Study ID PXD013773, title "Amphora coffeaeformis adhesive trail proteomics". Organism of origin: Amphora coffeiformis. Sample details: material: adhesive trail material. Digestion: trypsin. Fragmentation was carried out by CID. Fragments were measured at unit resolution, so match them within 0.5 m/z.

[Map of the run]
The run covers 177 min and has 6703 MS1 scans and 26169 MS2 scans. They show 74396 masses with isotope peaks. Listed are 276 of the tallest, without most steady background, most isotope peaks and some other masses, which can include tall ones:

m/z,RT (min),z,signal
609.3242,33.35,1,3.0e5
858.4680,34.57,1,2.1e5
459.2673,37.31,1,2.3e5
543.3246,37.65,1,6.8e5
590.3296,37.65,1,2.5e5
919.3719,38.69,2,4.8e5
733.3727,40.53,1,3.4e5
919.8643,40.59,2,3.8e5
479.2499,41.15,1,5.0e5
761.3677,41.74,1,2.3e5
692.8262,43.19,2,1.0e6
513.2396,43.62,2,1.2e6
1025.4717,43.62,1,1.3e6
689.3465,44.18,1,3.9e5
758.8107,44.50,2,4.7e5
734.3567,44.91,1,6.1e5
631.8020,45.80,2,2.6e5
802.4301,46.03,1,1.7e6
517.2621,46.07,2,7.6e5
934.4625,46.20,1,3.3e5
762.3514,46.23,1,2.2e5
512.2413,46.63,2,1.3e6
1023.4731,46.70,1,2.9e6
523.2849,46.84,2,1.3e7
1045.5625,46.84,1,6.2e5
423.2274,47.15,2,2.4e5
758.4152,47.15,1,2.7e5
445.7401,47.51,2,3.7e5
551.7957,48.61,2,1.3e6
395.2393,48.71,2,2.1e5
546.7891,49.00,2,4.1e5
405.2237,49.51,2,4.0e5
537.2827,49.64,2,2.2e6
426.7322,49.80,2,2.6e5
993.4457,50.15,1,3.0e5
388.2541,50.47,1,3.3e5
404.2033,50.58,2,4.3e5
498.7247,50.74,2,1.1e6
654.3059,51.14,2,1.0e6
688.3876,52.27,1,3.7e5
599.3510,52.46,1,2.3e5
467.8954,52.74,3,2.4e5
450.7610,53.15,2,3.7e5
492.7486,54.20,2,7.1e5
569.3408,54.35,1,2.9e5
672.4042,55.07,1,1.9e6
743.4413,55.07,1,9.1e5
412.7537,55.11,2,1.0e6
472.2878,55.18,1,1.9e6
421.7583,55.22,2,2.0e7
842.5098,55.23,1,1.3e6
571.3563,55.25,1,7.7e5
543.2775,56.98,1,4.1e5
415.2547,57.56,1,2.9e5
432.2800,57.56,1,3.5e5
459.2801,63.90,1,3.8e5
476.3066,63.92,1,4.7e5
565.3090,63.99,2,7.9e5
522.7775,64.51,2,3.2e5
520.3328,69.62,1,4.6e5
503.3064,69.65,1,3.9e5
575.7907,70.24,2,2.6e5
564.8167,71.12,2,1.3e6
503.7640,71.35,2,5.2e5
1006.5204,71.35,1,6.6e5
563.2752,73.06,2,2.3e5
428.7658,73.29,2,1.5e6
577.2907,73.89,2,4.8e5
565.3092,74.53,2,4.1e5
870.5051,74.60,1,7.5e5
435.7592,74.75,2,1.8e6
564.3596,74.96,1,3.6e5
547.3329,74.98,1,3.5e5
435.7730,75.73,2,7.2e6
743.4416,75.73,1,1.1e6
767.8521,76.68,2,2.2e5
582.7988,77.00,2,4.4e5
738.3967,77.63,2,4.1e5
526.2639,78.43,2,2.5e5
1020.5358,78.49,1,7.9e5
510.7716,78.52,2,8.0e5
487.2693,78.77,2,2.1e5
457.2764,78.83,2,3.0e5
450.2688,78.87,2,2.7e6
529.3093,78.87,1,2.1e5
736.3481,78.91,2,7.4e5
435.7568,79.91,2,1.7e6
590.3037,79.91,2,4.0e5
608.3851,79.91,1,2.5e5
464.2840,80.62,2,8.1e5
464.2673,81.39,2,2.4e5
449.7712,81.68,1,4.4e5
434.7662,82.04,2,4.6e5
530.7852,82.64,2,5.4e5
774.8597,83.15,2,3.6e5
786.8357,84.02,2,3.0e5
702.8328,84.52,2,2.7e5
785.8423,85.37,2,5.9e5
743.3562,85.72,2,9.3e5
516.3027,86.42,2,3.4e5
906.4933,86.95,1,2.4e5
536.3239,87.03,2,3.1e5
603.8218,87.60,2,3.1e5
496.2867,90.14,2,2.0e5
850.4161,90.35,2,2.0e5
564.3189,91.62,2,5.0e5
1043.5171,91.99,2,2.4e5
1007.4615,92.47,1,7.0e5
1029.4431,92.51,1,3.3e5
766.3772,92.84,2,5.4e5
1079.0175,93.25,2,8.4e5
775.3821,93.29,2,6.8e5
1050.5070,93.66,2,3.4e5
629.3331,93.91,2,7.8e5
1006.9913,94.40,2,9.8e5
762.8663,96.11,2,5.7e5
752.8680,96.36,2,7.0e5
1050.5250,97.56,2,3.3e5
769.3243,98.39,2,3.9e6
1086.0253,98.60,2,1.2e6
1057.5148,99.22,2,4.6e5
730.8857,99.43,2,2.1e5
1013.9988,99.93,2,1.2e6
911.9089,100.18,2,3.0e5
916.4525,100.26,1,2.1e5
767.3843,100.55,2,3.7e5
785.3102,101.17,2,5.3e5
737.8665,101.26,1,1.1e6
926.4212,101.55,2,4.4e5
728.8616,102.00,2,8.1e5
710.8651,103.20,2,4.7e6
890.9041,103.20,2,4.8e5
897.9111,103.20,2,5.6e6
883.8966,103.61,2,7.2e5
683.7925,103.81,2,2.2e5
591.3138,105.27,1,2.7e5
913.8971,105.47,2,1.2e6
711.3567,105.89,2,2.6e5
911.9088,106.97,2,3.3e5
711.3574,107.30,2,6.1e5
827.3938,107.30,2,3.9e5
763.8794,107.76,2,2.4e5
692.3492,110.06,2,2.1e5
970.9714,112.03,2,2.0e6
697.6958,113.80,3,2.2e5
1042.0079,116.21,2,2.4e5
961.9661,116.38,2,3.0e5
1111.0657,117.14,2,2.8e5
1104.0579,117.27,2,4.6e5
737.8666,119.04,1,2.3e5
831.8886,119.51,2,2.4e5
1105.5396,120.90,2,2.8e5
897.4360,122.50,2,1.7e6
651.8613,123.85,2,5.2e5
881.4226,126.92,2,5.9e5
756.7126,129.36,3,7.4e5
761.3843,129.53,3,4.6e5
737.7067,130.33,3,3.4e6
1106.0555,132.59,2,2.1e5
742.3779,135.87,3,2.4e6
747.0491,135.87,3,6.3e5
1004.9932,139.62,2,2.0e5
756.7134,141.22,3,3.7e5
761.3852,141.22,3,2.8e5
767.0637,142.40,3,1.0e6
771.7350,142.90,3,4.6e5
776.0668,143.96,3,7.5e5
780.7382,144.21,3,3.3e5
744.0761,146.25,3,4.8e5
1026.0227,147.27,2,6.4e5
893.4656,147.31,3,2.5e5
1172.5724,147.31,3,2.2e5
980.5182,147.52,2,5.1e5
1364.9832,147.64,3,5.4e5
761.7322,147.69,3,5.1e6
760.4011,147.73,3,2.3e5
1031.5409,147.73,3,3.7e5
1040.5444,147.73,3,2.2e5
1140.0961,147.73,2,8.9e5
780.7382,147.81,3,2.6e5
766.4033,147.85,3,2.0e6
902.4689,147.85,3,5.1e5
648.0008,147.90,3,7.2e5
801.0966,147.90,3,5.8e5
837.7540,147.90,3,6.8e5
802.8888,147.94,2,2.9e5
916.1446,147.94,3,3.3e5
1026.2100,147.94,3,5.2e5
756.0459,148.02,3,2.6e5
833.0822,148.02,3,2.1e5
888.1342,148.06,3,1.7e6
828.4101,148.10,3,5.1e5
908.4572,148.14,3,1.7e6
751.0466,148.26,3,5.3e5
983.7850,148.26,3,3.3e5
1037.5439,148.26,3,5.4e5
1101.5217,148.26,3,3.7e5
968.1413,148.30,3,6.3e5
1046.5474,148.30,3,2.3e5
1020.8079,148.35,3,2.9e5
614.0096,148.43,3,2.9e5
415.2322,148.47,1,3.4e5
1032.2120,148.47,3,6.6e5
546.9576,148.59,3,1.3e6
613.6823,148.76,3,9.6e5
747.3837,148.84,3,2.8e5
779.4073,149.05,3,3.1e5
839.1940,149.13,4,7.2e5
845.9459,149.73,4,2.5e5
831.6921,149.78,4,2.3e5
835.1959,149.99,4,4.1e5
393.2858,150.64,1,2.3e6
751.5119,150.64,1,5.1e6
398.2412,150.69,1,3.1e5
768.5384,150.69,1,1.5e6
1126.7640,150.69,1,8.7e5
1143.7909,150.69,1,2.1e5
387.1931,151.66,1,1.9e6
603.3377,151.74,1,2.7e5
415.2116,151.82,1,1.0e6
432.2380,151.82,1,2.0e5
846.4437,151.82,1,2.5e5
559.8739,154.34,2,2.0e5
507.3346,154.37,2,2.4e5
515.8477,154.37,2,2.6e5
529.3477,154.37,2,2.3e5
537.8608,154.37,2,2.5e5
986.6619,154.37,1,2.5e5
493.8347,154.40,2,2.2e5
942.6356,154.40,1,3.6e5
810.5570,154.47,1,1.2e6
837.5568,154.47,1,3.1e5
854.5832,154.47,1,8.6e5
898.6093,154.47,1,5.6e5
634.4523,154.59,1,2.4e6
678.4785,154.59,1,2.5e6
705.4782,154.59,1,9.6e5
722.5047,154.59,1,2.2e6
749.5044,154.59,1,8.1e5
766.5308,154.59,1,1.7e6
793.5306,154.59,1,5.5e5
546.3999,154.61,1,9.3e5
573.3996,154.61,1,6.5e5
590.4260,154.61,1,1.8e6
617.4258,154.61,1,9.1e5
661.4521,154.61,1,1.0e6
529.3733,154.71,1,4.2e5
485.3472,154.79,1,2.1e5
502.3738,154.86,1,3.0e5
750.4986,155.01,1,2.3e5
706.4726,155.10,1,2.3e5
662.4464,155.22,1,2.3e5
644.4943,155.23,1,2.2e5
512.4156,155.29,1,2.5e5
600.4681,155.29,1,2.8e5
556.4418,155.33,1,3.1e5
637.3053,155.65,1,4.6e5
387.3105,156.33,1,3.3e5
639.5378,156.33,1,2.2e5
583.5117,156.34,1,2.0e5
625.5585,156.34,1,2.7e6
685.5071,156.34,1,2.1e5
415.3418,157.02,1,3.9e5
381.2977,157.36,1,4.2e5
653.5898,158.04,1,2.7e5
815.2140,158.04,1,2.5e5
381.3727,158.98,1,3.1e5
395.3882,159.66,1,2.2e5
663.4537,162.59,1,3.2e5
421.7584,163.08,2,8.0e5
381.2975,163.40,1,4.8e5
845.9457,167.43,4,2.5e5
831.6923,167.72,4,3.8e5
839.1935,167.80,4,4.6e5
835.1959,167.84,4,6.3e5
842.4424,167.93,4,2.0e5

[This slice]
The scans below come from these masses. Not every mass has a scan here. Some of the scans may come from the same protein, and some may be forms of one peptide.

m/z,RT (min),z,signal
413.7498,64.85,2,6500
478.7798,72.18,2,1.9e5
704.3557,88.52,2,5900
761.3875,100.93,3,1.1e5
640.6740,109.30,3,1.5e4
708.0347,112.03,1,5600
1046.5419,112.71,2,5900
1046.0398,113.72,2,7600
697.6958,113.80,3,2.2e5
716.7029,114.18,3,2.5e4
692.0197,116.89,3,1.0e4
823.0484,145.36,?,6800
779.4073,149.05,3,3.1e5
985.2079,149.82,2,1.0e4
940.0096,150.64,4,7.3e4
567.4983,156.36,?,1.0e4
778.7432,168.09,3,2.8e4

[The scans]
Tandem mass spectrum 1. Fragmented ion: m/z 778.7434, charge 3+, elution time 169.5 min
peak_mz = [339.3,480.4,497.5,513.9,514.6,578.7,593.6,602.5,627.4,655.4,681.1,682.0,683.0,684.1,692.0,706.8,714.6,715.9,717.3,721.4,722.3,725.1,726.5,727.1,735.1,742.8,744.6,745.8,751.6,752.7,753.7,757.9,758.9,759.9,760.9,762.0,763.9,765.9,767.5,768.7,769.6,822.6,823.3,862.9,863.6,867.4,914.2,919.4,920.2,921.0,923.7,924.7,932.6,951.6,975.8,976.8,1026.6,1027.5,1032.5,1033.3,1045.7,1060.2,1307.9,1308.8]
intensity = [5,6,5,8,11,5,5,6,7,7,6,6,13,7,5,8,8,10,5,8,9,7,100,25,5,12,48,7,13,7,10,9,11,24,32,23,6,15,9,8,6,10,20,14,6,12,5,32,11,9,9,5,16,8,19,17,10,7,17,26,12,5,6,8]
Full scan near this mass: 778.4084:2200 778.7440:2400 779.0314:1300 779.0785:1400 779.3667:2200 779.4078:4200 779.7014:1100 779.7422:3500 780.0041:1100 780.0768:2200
Peptide: GNVLIIDEN[Deamidated]GPGKPPDDNVKGGK
Est. probability: 0.60
Alternative assignments: GNVLIIDENGPGKPPDDNVKGGK as its M+1 isotope (confidence 0.30)
Either deamidation, or the instrument picked a heavier isotope.
Fragment annotation for the leading candidate: 919.4 [y18++]; 759.9 [y22+++]; 975.8 [y19++]; 1032.5 [y20++]; 862.9 [y17++]; 1026.6 [y10 or b10]; 513.9 [y10++ or b10++]; 1308.8 [y13 or b13]; 480.4 [b5-NH3]; 602.5 [y6]; 717.3 [y7]; 497.5 [b5]

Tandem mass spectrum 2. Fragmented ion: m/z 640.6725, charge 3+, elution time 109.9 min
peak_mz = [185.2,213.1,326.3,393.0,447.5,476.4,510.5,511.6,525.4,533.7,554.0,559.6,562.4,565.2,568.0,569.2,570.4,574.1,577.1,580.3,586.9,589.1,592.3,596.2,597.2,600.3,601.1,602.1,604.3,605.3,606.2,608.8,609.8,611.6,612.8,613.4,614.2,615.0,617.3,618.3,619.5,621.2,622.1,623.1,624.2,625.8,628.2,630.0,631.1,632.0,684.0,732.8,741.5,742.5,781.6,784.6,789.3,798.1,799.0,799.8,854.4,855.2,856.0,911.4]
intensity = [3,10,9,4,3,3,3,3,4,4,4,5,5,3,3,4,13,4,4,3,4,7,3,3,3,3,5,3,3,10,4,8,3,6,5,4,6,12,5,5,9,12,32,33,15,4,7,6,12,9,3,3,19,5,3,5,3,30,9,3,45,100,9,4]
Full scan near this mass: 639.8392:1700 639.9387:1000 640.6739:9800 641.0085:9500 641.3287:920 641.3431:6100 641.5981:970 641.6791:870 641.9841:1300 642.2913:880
Peptide: VLIIDENGPGKPPDDNVK
Est. probability: 0.99
Fragment annotation: 854.4 [b8 or y16++]; 798.1 [y15++]; 741.5 [y14++]; 570.4 [y16+++]; 213.1 [b2]; 619.5 [y12++]; 326.3 [b3]; 562.4 [y11++]; 617.3 [b12++]; 684.0 [y13++]; 185.2 [a2]

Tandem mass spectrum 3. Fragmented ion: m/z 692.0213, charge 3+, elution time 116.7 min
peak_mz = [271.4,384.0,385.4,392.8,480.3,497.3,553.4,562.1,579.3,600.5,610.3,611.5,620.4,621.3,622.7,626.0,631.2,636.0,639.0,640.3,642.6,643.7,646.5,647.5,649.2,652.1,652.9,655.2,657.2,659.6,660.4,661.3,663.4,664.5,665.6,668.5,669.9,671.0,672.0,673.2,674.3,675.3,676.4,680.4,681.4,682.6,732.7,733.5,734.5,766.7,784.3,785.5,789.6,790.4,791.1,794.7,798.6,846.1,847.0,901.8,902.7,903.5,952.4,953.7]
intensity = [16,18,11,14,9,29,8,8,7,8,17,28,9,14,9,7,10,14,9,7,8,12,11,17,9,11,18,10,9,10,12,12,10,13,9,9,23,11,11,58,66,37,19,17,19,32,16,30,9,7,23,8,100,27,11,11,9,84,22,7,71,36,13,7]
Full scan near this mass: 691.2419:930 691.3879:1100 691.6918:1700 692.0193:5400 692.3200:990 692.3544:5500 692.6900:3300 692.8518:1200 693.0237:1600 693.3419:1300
Peptide: not identified

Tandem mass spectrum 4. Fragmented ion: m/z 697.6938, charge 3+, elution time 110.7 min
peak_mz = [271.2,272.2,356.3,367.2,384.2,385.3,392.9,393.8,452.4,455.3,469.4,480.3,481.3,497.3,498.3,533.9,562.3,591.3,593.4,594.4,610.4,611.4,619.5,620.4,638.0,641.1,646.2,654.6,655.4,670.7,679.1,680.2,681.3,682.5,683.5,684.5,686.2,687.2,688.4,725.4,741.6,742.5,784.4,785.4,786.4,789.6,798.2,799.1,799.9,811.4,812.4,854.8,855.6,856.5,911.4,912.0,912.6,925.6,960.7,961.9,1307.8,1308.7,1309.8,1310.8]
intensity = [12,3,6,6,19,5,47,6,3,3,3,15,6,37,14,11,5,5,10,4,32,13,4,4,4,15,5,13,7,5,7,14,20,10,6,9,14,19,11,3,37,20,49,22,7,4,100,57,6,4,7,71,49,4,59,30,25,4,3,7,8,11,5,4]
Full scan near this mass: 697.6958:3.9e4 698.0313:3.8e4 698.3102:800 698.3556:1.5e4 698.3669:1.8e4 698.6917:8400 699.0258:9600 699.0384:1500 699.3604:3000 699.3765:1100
Against scan 2, this peptide measures about 171.06 Da heavier. Shared peaks include scan 2's y12++, y14++ and y15++. Shifted by that mass: that scan's b2 to 384.2 (b4 here), b3 to 497.3 (b5 here).
Peptide: GNVLIIDENGPGKPPDDNVK
Est. probability: 0.99
Fragment annotation: 798.2 [y15++]; 854.8 [y16++]; 911.4 [y17++]; 784.4 [y7]; 392.9 [y7++]; 741.6 [y14++]; 497.3 [b5]; 610.4 [b6]; 912.6 [y8]; 785.4 [y7 13C]; 384.2 [b4]; 480.3 [b5-NH3]; 641.1 [y18+++]; 498.3 [b5 13C]; 654.6 [b13++]; 611.4 [b6 13C]; 271.2 [b3]; 533.9 [y10++]; 593.4 [b6-NH3]; 1307.8 [b13]; 367.2 [b4-NH3]; 481.3 [b5-NH3 13C]; 385.3 [b4 13C]; 619.5 [y12++]; 594.4 [b6-NH3 13C]; 725.4 [b7]; 960.7 [y18++]

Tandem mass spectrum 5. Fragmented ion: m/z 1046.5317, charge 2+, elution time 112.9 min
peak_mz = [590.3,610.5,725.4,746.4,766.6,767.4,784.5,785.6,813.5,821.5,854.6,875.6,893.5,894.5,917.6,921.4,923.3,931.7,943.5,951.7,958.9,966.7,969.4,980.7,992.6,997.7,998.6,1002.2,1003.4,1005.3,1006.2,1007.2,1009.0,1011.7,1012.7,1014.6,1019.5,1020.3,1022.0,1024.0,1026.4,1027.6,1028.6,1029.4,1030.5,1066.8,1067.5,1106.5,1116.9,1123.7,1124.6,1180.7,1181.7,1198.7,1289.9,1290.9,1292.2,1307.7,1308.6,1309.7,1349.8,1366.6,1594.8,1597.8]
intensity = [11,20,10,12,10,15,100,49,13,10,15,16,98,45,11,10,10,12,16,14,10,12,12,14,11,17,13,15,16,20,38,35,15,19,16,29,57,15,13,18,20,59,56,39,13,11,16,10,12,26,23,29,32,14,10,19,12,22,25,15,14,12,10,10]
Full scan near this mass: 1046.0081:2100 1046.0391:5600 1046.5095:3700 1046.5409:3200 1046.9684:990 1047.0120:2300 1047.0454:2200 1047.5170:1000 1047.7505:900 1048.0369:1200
Peptide: GN[Deamidated]VLIIDENGPGKPPDDNVK
Est. probability: 0.40
Alternative assignments: GNVLIIDEN[Deamidated]GPGKPPDDNVK (confidence 0.15); GNVLIIDENGPGKPPDDNVK as its M+1 isotope (confidence 0.05)
Fragment annotation for the leading candidate: 784.5 [y7]; 785.6 [y7 13C]; 1180.7 [b12]; 1123.7 [y11 or b11]; 1308.6 [b13]; 1309.7 [b13 13C]; 854.6 [y16++]; 767.4 [y7-NH3]; 1349.8 [y13-NH3]; 590.3 [y5]; 1066.8 [y10]; 1594.8 [y15]

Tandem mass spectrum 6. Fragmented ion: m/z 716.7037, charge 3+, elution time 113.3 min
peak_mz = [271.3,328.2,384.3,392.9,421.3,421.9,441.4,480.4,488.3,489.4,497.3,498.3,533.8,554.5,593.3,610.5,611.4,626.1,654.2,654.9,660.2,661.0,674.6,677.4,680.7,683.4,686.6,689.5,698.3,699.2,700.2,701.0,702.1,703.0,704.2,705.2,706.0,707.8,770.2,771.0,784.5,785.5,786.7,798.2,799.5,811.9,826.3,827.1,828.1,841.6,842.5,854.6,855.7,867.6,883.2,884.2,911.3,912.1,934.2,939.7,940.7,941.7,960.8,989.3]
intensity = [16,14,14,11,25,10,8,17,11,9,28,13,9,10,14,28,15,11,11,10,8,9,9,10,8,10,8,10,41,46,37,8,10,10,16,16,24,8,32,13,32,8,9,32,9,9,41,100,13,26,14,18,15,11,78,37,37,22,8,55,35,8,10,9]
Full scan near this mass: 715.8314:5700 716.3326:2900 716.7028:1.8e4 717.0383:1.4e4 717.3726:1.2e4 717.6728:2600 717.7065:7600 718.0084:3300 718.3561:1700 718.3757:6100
Peptide: GNVLIID[Carbamidomethyl]ENGPGKPPDDNVK
Est. probability: 0.25
Alternative assignments: GNVLIIDENGPGKPPD[Carbamidomethyl]DNVK (confidence 0.15); GNVLIIDENGPGKPPDD[Carbamidomethyl]NVK (confidence 0.15); GNVLIIDE[Carbamidomethyl]NGPGKPPDDNVK (confidence 0.10)
The peaks do not settle the modification site.
Fragment annotation for the leading candidate: 883.2 [y16++]; 939.7 [y17++]; 826.3 [y15++]; 770.2 [y14++]; 784.5 [y7]; 497.3 [b5]; 610.5 [b6]; 271.3 [b3]; 384.3 [b4]; 498.3 [b5 13C]; 392.9 [y7++]; 989.3 [y18++]; 533.8 [y10++]; 785.5 [y7 13C]

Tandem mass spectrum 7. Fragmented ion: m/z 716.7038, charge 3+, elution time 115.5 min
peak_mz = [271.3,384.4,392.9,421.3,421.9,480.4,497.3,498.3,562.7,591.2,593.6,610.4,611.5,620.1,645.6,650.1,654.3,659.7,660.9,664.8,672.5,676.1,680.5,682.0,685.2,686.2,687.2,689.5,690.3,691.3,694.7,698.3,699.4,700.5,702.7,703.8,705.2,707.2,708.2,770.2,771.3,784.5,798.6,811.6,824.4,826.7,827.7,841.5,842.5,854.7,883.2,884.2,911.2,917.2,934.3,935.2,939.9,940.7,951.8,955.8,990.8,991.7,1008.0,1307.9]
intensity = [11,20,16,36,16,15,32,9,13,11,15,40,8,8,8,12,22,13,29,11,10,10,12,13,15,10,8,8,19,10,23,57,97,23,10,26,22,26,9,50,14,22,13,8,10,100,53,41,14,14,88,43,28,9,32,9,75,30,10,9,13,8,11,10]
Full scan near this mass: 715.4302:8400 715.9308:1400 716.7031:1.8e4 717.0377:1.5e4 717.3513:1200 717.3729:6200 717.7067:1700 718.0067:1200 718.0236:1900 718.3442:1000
Peptide: GNVLIIDENGPGKPPD[Carbamidomethyl]DNVK
Est. probability: 0.35
Alternative assignments: GNVLIIDENGPGKPPDD[Carbamidomethyl]NVK (confidence 0.35)
The peaks do not settle the modification site.
Fragment annotation for the leading candidate: 826.7 [y15++]; 883.2 [y16++]; 939.9 [y17++]; 770.2 [y14++]; 841.5 [y7]; 610.4 [b6]; 421.3 [y7++]; 497.3 [b5]; 384.4 [b4]; 480.4 [b5-NH3]; 842.5 [y7 13C]; 562.7 [y10++]; 271.3 [b3]; 591.2 [y11++]; 824.4 [y7-NH3]; 1307.9 [b13]; 498.3 [b5 13C]; 645.6 [b13-H2O++]; 611.5 [b6 13C]

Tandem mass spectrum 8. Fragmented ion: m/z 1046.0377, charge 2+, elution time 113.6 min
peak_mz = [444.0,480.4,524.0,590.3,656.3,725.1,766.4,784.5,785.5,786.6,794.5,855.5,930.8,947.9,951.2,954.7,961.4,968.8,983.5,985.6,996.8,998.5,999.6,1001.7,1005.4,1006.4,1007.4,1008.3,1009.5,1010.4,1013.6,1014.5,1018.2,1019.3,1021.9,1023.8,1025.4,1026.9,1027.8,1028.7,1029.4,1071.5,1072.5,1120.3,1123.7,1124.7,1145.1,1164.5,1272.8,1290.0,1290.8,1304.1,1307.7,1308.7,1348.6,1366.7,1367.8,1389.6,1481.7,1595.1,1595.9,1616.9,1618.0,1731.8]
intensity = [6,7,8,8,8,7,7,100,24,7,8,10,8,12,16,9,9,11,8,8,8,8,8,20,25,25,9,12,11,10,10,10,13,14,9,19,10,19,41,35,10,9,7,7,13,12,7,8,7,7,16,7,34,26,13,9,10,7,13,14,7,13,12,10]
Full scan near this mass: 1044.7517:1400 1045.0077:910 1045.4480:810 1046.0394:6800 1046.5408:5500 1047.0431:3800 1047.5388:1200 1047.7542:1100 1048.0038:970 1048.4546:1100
Peptide: GNVLIIDENGPGKPPDDNVK
Est. probability: 0.90
Fragment annotation: 784.5 [y7]; 1307.7 [b13]; 1308.7 [b13 13C]; 785.5 [y7 13C]; 1290.8 [b13-NH3]; 1481.7 [y14]; 1616.9 [b16]; 1123.7 [y11]; 1618.0 [b16 13C]; 968.8 [b9]; 1731.8 [b17]; 1366.7 [y13]; 590.3 [y5]; 766.4 [y7-H2O]; 480.4 [b5-NH3]

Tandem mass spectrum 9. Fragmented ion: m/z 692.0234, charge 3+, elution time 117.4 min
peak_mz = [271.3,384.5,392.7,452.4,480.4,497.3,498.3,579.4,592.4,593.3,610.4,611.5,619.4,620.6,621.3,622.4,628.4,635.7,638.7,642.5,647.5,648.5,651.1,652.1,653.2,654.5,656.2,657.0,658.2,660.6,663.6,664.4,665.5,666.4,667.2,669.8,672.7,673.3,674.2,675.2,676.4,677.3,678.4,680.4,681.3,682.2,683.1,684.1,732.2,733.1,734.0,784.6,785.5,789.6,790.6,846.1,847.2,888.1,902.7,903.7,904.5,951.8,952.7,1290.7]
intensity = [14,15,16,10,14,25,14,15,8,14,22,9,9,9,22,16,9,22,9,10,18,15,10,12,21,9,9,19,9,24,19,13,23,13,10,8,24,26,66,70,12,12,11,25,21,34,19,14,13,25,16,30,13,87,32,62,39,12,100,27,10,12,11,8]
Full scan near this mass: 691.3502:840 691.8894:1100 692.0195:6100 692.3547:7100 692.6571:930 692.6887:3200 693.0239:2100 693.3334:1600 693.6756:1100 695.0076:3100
Peptide: no confident match

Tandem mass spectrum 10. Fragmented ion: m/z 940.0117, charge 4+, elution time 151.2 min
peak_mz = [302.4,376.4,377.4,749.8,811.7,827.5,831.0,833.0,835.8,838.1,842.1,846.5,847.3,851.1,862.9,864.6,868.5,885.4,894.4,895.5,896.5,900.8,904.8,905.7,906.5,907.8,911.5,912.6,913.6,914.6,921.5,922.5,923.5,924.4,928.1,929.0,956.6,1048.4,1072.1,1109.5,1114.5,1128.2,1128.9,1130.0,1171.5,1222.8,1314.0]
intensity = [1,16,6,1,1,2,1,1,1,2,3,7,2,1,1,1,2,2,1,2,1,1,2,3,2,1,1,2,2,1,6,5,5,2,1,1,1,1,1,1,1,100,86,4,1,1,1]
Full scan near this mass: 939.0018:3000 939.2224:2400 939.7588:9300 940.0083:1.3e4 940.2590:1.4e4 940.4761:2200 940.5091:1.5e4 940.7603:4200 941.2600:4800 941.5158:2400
Peptide: ALWIDLLSPVHC[Carbamidomethyl]LLVLASTLKVSYQNKPNSTM[Oxidation]K as its M+1 isotope
Est. probability: 0.60
Fragment annotation: 921.5 [y16++]; 895.5 [b8-NH3]; 896.5 [b8-NH3 13C]

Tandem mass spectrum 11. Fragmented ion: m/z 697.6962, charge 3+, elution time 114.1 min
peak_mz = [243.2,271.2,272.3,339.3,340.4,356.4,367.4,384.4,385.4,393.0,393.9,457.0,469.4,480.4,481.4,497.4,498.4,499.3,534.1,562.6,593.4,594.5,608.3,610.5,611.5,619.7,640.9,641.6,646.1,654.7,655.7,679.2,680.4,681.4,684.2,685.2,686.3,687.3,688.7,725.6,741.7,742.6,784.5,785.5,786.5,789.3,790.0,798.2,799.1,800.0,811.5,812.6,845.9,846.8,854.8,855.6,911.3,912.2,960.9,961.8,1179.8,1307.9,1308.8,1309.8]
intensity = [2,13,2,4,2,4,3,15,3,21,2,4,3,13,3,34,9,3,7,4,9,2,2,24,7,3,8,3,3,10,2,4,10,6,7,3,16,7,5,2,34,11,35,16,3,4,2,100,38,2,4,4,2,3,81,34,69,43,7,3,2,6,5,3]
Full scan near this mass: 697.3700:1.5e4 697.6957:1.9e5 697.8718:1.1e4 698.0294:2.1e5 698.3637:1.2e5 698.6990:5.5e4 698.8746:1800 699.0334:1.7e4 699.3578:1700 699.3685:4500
Same precursor as scan 4, but 3 min later. The peaks in common include scan 4's b13, b13++, y7, y7++, y14++, y15++, y16++ and y17++.
Peptide: GNVLIIDENGPGKPPDDNVK
Est. probability: 0.99
Fragment annotation: 798.2 [y15++]; 854.8 [y16++]; 911.3 [y17++]; 784.5 [y7]; 741.7 [y14++]; 497.4 [b5]; 610.5 [b6]; 393.0 [y7++]; 785.5 [y7 13C]; 384.4 [b4]; 480.4 [b5-NH3]; 271.2 [b3]; 654.7 [b13++]; 593.4 [b6-NH3]; 498.4 [b5 13C]; 611.5 [b6 13C]; 684.2 [y13++]; 1307.9 [b13]; 1308.8 [b13 13C]; 562.6 [y11++]; 367.4 [b4-NH3]; 481.4 [b5-NH3 13C]; 469.4 [a5]; 385.4 [b4 13C]; 594.5 [b6-NH3 13C]; 725.6 [b7]; 1179.8 [b12]; 243.2 [a3]

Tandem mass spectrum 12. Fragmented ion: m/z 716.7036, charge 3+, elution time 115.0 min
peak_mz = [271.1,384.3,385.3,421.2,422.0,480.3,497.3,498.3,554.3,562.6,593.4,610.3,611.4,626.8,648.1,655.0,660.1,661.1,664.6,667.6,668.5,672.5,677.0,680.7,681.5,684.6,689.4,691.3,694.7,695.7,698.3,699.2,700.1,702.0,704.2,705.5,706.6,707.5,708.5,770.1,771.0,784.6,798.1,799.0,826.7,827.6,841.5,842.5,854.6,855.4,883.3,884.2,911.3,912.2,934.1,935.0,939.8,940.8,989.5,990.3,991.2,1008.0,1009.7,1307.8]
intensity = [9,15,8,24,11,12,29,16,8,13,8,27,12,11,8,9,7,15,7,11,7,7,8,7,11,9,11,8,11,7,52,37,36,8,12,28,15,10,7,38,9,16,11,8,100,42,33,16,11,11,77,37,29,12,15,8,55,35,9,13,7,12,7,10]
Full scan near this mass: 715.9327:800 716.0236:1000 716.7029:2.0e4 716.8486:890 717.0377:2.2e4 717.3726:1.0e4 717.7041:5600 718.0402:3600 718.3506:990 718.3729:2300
Peptide: unidentified

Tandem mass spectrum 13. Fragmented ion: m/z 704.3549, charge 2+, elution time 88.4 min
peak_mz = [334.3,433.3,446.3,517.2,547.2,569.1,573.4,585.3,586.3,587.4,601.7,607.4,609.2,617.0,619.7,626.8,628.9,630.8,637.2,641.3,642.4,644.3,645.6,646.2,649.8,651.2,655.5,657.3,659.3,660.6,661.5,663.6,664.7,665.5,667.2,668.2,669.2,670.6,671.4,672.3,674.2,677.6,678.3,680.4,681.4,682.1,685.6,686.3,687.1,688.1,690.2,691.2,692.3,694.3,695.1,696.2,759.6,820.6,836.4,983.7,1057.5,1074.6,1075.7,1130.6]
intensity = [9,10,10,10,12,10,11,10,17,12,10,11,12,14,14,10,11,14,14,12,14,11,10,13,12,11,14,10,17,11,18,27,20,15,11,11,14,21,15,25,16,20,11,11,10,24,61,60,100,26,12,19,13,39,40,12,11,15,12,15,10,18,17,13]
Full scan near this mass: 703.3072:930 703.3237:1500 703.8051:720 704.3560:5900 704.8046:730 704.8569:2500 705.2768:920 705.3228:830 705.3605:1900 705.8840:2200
Peptide: LVIVM[Oxidation]DGSGSVSDL
Est. probability: 0.40
Fragment annotation: 695.1 [p-H2O++]; 1074.6 [b11]; 983.7 [y10]; 836.4 [y9]; 433.3 [y4]; 334.3 [y3]

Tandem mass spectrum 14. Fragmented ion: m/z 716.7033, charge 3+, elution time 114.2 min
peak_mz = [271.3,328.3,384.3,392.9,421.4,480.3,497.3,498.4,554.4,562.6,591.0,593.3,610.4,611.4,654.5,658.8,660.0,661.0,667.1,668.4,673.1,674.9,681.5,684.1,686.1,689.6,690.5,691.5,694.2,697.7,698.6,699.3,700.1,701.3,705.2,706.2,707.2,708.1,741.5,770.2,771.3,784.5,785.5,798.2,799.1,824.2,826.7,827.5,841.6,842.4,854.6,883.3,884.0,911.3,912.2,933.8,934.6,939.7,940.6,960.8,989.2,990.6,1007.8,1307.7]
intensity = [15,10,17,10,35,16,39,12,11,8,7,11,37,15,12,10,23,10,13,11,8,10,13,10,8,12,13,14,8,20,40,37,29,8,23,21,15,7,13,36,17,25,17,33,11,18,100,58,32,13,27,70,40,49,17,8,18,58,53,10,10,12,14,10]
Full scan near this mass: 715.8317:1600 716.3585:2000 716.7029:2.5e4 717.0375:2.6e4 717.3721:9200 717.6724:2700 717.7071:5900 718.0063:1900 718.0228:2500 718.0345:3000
Peptide: not identified

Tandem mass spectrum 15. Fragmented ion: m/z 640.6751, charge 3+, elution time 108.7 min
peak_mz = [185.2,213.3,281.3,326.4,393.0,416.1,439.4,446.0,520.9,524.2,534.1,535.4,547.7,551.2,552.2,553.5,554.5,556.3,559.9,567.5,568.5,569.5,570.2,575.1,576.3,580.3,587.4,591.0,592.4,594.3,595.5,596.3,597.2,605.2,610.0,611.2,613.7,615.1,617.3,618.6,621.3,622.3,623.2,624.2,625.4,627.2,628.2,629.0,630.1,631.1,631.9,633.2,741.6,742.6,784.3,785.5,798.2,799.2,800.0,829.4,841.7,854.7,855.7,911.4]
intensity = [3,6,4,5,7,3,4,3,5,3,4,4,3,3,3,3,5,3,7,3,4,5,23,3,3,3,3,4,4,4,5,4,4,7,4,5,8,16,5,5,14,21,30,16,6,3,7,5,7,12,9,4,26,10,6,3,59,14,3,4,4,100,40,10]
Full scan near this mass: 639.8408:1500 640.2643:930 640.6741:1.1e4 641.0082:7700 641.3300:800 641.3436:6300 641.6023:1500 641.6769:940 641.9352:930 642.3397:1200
The same precursor as scan 2. Recurring here: that scan's b2, b3, y14++, y15++ and y16+++.
Peptide: VLIIDENGPGKPPDDNVK
Est. probability: 0.50
Fragment annotation: 854.7 [y16++]; 798.2 [y15++]; 741.6 [y14++]; 570.2 [y16+++]; 911.4 [y17++]; 213.3 [b2]; 784.3 [y7]; 326.4 [b3]; 554.5 [b5]; 439.4 [b4]; 785.5 [y7 13C]

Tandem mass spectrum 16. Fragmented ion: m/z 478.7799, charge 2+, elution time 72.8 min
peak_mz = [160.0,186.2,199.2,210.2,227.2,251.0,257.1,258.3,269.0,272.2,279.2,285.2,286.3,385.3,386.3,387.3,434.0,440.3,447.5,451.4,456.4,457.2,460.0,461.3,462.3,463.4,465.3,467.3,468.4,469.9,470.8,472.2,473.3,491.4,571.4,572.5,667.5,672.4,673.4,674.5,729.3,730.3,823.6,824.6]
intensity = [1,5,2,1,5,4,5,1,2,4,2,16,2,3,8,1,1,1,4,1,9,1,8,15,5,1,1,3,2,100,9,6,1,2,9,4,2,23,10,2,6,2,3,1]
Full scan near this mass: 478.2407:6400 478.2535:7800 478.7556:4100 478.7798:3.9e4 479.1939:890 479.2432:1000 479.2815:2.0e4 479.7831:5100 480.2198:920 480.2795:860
Peptide: [Carbamidomethyl]-AKEVSPIR
Est. probability: 0.35
Alternative assignments: AK[Carbamidomethyl]EVSPIR (confidence 0.10)
The peaks do not settle the modification site.
Fragment annotation for the leading candidate: 469.9 [p-H2O++]; 571.4 [y5]; 386.3 [b3]; 472.2 [y4]; 257.1 [b2]; 467.3 [b4-H2O]; 385.3 [y3]; 387.3 [b3 13C]; 473.3 [y4 13C]

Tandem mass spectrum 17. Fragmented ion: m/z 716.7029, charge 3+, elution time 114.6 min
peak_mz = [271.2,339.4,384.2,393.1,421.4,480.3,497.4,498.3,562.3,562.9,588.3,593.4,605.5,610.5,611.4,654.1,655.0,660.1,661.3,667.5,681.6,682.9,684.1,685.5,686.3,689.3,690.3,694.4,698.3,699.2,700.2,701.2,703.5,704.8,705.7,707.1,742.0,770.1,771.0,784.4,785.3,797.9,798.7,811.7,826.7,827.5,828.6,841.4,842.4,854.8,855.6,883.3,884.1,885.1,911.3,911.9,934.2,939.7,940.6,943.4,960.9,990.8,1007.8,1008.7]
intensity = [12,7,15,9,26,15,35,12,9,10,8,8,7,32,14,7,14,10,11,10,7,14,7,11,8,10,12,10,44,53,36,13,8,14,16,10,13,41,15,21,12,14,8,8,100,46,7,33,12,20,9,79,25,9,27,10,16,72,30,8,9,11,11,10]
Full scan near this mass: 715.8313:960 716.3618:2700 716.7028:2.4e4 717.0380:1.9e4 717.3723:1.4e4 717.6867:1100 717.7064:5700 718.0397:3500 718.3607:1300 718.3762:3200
Peptide: GNVLIID[Carbamidomethyl]ENGPGKPPDDNVK
Est. probability: 0.15
Alternative assignments: GNVLIIDENGPGKPPD[Carbamidomethyl]DNVK (confidence 0.05); GNVLIIDENGPGKPPDD[Carbamidomethyl]NVK (confidence 0.05); GNVLIIDE[Carbamidomethyl]NGPGKPPDDNVK (confidence 0.05)
The peaks do not settle the modification site.
Fragment annotation for the leading candidate: 826.7 [y15++]; 883.3 [y16++]; 939.7 [y17++]; 770.1 [y14++]; 497.4 [b5]; 610.5 [b6]; 784.4 [y7]; 384.2 [b4]; 480.3 [b5-NH3]; 611.4 [b6 13C]; 682.9 [b13++]; 498.3 [b5 13C]; 271.2 [b3]; 785.3 [y7 13C]; 562.3 [y11++]; 593.4 [b6-NH3]

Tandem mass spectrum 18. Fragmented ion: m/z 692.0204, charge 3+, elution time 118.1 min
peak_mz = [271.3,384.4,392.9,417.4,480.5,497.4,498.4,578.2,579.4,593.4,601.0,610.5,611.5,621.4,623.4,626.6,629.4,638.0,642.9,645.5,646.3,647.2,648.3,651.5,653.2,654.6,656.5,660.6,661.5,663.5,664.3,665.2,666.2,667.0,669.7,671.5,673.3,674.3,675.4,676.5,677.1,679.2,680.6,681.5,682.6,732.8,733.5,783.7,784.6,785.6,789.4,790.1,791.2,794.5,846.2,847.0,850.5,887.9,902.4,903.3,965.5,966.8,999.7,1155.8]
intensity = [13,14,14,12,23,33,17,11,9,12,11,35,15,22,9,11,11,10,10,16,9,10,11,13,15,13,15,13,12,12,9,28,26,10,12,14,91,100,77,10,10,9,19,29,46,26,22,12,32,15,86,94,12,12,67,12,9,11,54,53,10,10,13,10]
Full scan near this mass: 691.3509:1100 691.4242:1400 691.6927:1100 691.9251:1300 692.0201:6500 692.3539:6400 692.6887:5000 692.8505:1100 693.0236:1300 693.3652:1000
Peptide: GNVLIIDEN[Ammonia-loss]GPGKPPDDNVK
Est. probability: 0.30
Alternative assignments: GNVLIIDENGPGKPPDDN[Ammonia-loss]VK (confidence 0.05)
The peaks do not settle the modification site.
Fragment annotation for the leading candidate: 673.3 [y19+++]; 789.4 [y15++]; 846.2 [y16++]; 902.4 [y17++]; 610.5 [b6]; 497.4 [b5]; 784.6 [y7]; 732.8 [y14++]; 611.5 [b6 13C]; 785.6 [y7 13C]; 392.9 [y7++]; 384.4 [b4]; 271.3 [b3]; 593.4 [b6-NH3]

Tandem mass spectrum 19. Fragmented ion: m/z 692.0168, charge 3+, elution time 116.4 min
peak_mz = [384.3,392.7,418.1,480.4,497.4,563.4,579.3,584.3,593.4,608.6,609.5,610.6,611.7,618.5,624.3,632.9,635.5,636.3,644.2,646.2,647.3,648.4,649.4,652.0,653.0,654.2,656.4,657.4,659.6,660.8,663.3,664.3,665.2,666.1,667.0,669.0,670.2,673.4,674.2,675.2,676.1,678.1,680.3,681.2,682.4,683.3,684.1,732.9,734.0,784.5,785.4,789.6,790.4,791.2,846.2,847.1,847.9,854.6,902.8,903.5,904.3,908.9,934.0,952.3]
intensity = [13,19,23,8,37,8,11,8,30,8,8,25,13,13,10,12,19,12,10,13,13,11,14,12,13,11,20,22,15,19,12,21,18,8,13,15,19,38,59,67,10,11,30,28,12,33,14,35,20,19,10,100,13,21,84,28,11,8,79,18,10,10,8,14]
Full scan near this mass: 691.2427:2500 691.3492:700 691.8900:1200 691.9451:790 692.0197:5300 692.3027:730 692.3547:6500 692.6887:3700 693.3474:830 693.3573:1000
Peptide: GNVLIIDEN[Ammonia-loss]GPGKPPDDNVK
Est. probability: 0.30
Alternative assignments: GNVLIIDENGPGKPPDDN[Ammonia-loss]VK (confidence 0.05)
The peaks do not settle the modification site.
Fragment annotation for the leading candidate: 789.6 [y15++]; 846.2 [y16++]; 902.8 [y17++]; 675.2 [y13++]; 673.4 [y19+++]; 497.4 [b5]; 732.9 [y14++]; 784.5 [y7]; 952.3 [y18++]; 646.2 [b13++]; 384.3 [b4]; 785.4 [y7 13C]; 480.4 [b5-NH3]; 854.6 [b8]

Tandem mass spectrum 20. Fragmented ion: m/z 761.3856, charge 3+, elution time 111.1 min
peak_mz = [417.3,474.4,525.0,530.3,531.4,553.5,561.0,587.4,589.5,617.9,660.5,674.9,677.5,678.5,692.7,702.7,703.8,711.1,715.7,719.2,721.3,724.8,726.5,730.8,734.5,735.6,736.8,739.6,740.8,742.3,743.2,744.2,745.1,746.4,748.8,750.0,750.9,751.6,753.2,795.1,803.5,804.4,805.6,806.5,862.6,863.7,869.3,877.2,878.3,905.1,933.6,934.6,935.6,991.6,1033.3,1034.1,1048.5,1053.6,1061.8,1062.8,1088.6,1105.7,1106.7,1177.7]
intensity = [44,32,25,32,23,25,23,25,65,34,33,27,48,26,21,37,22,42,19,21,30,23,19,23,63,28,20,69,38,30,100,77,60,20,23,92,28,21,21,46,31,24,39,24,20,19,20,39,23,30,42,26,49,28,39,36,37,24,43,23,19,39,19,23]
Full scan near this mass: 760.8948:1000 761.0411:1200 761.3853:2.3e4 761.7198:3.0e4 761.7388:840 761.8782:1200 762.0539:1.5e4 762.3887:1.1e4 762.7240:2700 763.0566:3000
Peptide: K[Methyl]M[Oxidation]ATVVTSSGQGGGGSVTTAANE[Methyl]K
Est. probability: 0.30
Fragment annotation: 589.5 [b12++]; 935.6 [b9]; 1105.7 [y12]; 1048.5 [y11]; 617.9 [b13++]; 660.5 [b6]; 991.6 [y10]; 525.0 [y11++]; 553.5 [y12++]; 1177.7 [b12]; 561.0 [b11++]; 869.3 [b19++]; 1106.7 [y12 13C]

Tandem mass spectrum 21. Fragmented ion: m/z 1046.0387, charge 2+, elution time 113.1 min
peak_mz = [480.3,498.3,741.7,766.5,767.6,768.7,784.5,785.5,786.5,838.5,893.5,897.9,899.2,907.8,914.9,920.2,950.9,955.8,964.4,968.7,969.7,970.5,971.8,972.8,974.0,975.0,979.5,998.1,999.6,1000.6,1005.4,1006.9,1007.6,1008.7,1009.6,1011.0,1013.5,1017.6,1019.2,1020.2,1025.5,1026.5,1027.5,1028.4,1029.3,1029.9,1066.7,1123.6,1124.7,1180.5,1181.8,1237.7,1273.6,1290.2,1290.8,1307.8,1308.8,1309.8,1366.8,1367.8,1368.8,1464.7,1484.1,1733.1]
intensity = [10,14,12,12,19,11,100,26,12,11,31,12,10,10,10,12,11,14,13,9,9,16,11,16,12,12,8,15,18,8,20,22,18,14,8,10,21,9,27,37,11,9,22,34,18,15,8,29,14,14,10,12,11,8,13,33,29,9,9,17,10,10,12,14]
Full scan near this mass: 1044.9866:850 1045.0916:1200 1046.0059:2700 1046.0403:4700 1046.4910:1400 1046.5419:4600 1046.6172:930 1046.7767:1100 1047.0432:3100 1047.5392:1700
Same precursor as scan 8 and at about the same time. The peaks in common include that scan's b9, b13, y7, y11 and y13.
Peptide: GNVLIIDENGPGKPPDDNVK
Est. probability: 0.90
Fragment annotation: 784.5 [y7]; 1307.8 [b13]; 1123.6 [y11]; 1308.8 [b13 13C]; 785.5 [y7 13C]; 1007.6 [b10-H2O]; 1124.7 [y11 13C]; 1008.7 [b10-H2O 13C]; 1290.8 [b13-NH3]; 741.7 [y14++]; 1237.7 [y12]; 766.5 [y7-H2O]; 1025.5 [b10]; 480.3 [b5-NH3]; 1464.7 [y14-NH3]; 968.7 [b9]; 1017.6 [y19++]; 1366.8 [y13]; 1026.5 [b10 13C]; 1066.7 [y10]

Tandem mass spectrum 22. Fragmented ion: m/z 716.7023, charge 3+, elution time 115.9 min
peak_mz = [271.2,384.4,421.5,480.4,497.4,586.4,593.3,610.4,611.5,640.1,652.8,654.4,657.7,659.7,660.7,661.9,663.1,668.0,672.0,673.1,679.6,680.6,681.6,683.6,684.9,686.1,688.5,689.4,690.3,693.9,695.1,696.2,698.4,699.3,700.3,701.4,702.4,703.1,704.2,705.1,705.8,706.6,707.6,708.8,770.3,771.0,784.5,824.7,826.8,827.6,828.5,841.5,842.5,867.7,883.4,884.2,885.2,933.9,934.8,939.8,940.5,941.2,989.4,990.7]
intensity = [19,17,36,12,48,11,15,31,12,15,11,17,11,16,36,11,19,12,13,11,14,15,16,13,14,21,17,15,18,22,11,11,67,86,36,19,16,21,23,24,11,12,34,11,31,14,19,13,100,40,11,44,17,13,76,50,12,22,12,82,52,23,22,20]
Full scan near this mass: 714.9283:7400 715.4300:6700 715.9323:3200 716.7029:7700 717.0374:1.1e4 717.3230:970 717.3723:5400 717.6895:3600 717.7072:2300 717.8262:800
Peptide: GNVLIIDENGPGKPPD[Carbamidomethyl]DNVK
Est. probability: 0.20
Alternative assignments: GNVLIIDENGPGKPPDD[Carbamidomethyl]NVK (confidence 0.20)
The peaks do not settle the modification site.
Fragment annotation for the leading candidate: 826.8 [y15++]; 939.8 [y17++]; 883.4 [y16++]; 497.4 [b5]; 841.5 [y7]; 421.5 [y7++]; 770.3 [y14++]; 610.4 [b6]; 989.4 [y18++]; 703.1 [b14++]; 271.2 [b3]; 842.5 [y7 13C]; 654.4 [b13++]; 384.4 [b4]; 611.5 [b6 13C]

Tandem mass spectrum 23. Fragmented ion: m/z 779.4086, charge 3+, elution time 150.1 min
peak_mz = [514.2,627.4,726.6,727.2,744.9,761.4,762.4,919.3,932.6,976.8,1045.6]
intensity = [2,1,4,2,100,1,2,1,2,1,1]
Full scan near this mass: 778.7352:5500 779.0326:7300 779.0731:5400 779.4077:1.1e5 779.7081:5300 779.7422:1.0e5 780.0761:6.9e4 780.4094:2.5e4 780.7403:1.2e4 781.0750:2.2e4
Peptide: GNVLIIDEN[Deamidated]GPGKPPDDNVKGGK as its M+2 isotope
Est. probability: 0.20
Alternative assignments: GNVLIIDENGPGKPPDDN[Deamidated]VKGGK as its M+2 isotope (confidence 0.10); GNVLIIDENGPGKPPDDNVKGGK as its M+3 isotope (confidence 0.10); GN[Deamidated]VLIIDENGPGKPPDDNVKGGK as its M+2 isotope (confidence 0.05)
Either deamidation, or the instrument picked a heavier isotope.
Fragment annotation for the leading candidate: none made

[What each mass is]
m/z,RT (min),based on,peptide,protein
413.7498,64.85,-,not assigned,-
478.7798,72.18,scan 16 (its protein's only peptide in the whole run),[Carbamidomethyl]-AKEVSPIR (only a guess),"Uncharacterized protein (A0A7S3KZG6), if the peptide is right (rests on one peptide)"
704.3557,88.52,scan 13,LVIVM[Oxidation]DGSGSVSDL (only a guess),"VWFD domain-containing protein (A0A516EZ43), if the peptide is right"
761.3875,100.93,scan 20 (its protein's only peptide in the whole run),K[Methyl]M[Oxidation]ATVVTSSGQGGGGSVTTAANE[Methyl]K (only a guess),"Sodium/calcium exchanger membrane region domain-containing protein (A0A7S3L734), if the peptide is right (rests on one peptide)"
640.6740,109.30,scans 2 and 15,VLIIDENGPGKPPDDNVK,VWFD domain-containing protein (A0A516EZ43)
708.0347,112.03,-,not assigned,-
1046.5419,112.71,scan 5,GN[Deamidated]VLIIDENGPGKPPDDNVK (only a guess),"VWFD domain-containing protein (A0A516EZ43), if the peptide is right"
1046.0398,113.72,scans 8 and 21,GNVLIIDENGPGKPPDDNVK,VWFD domain-containing protein (A0A516EZ43)
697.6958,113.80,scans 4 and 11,GNVLIIDENGPGKPPDDNVK,VWFD domain-containing protein (A0A516EZ43)
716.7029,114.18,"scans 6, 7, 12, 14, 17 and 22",GNVLIIDENGPGKPPD[Carbamidomethyl]DNVK (only a guess),"VWFD domain-containing protein (A0A516EZ43), if the peptide is right"
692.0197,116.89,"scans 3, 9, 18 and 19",GNVLIIDEN[Ammonia-loss]GPGKPPDDNVK (only a guess),"VWFD domain-containing protein (A0A516EZ43), if the peptide is right"
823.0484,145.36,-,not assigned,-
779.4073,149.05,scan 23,GNVLIIDEN[Deamidated]GPGKPPDDNVKGGK as its M+2 isotope (only a guess),"VWFD domain-containing protein (A0A516EZ43), if the peptide is right"
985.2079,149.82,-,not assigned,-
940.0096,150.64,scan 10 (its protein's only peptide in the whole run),ALWIDLLSPVHC[Carbamidomethyl]LLVLASTLKVSYQNKPNSTM[Oxidation]K as its M+1 isotope (uncertain),"Uncharacterized protein (A0A7S3P7V3), if the peptide is right (rests on one peptide)"
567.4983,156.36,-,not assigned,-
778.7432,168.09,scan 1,GNVLIIDEN[Deamidated]GPGKPPDDNVKGGK (uncertain),VWFD domain-containing protein (A0A516EZ43)

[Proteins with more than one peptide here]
- Scans 1, 2, 4, 8, 11 and 21: 3 peptides of VWFD domain-containing protein (A0A516EZ43). These scans cover residues 129-151 of its 500 residues. Scans 5, 6, 7, 13, 15, 17, 18, 19, 22 and 23 may belong here too.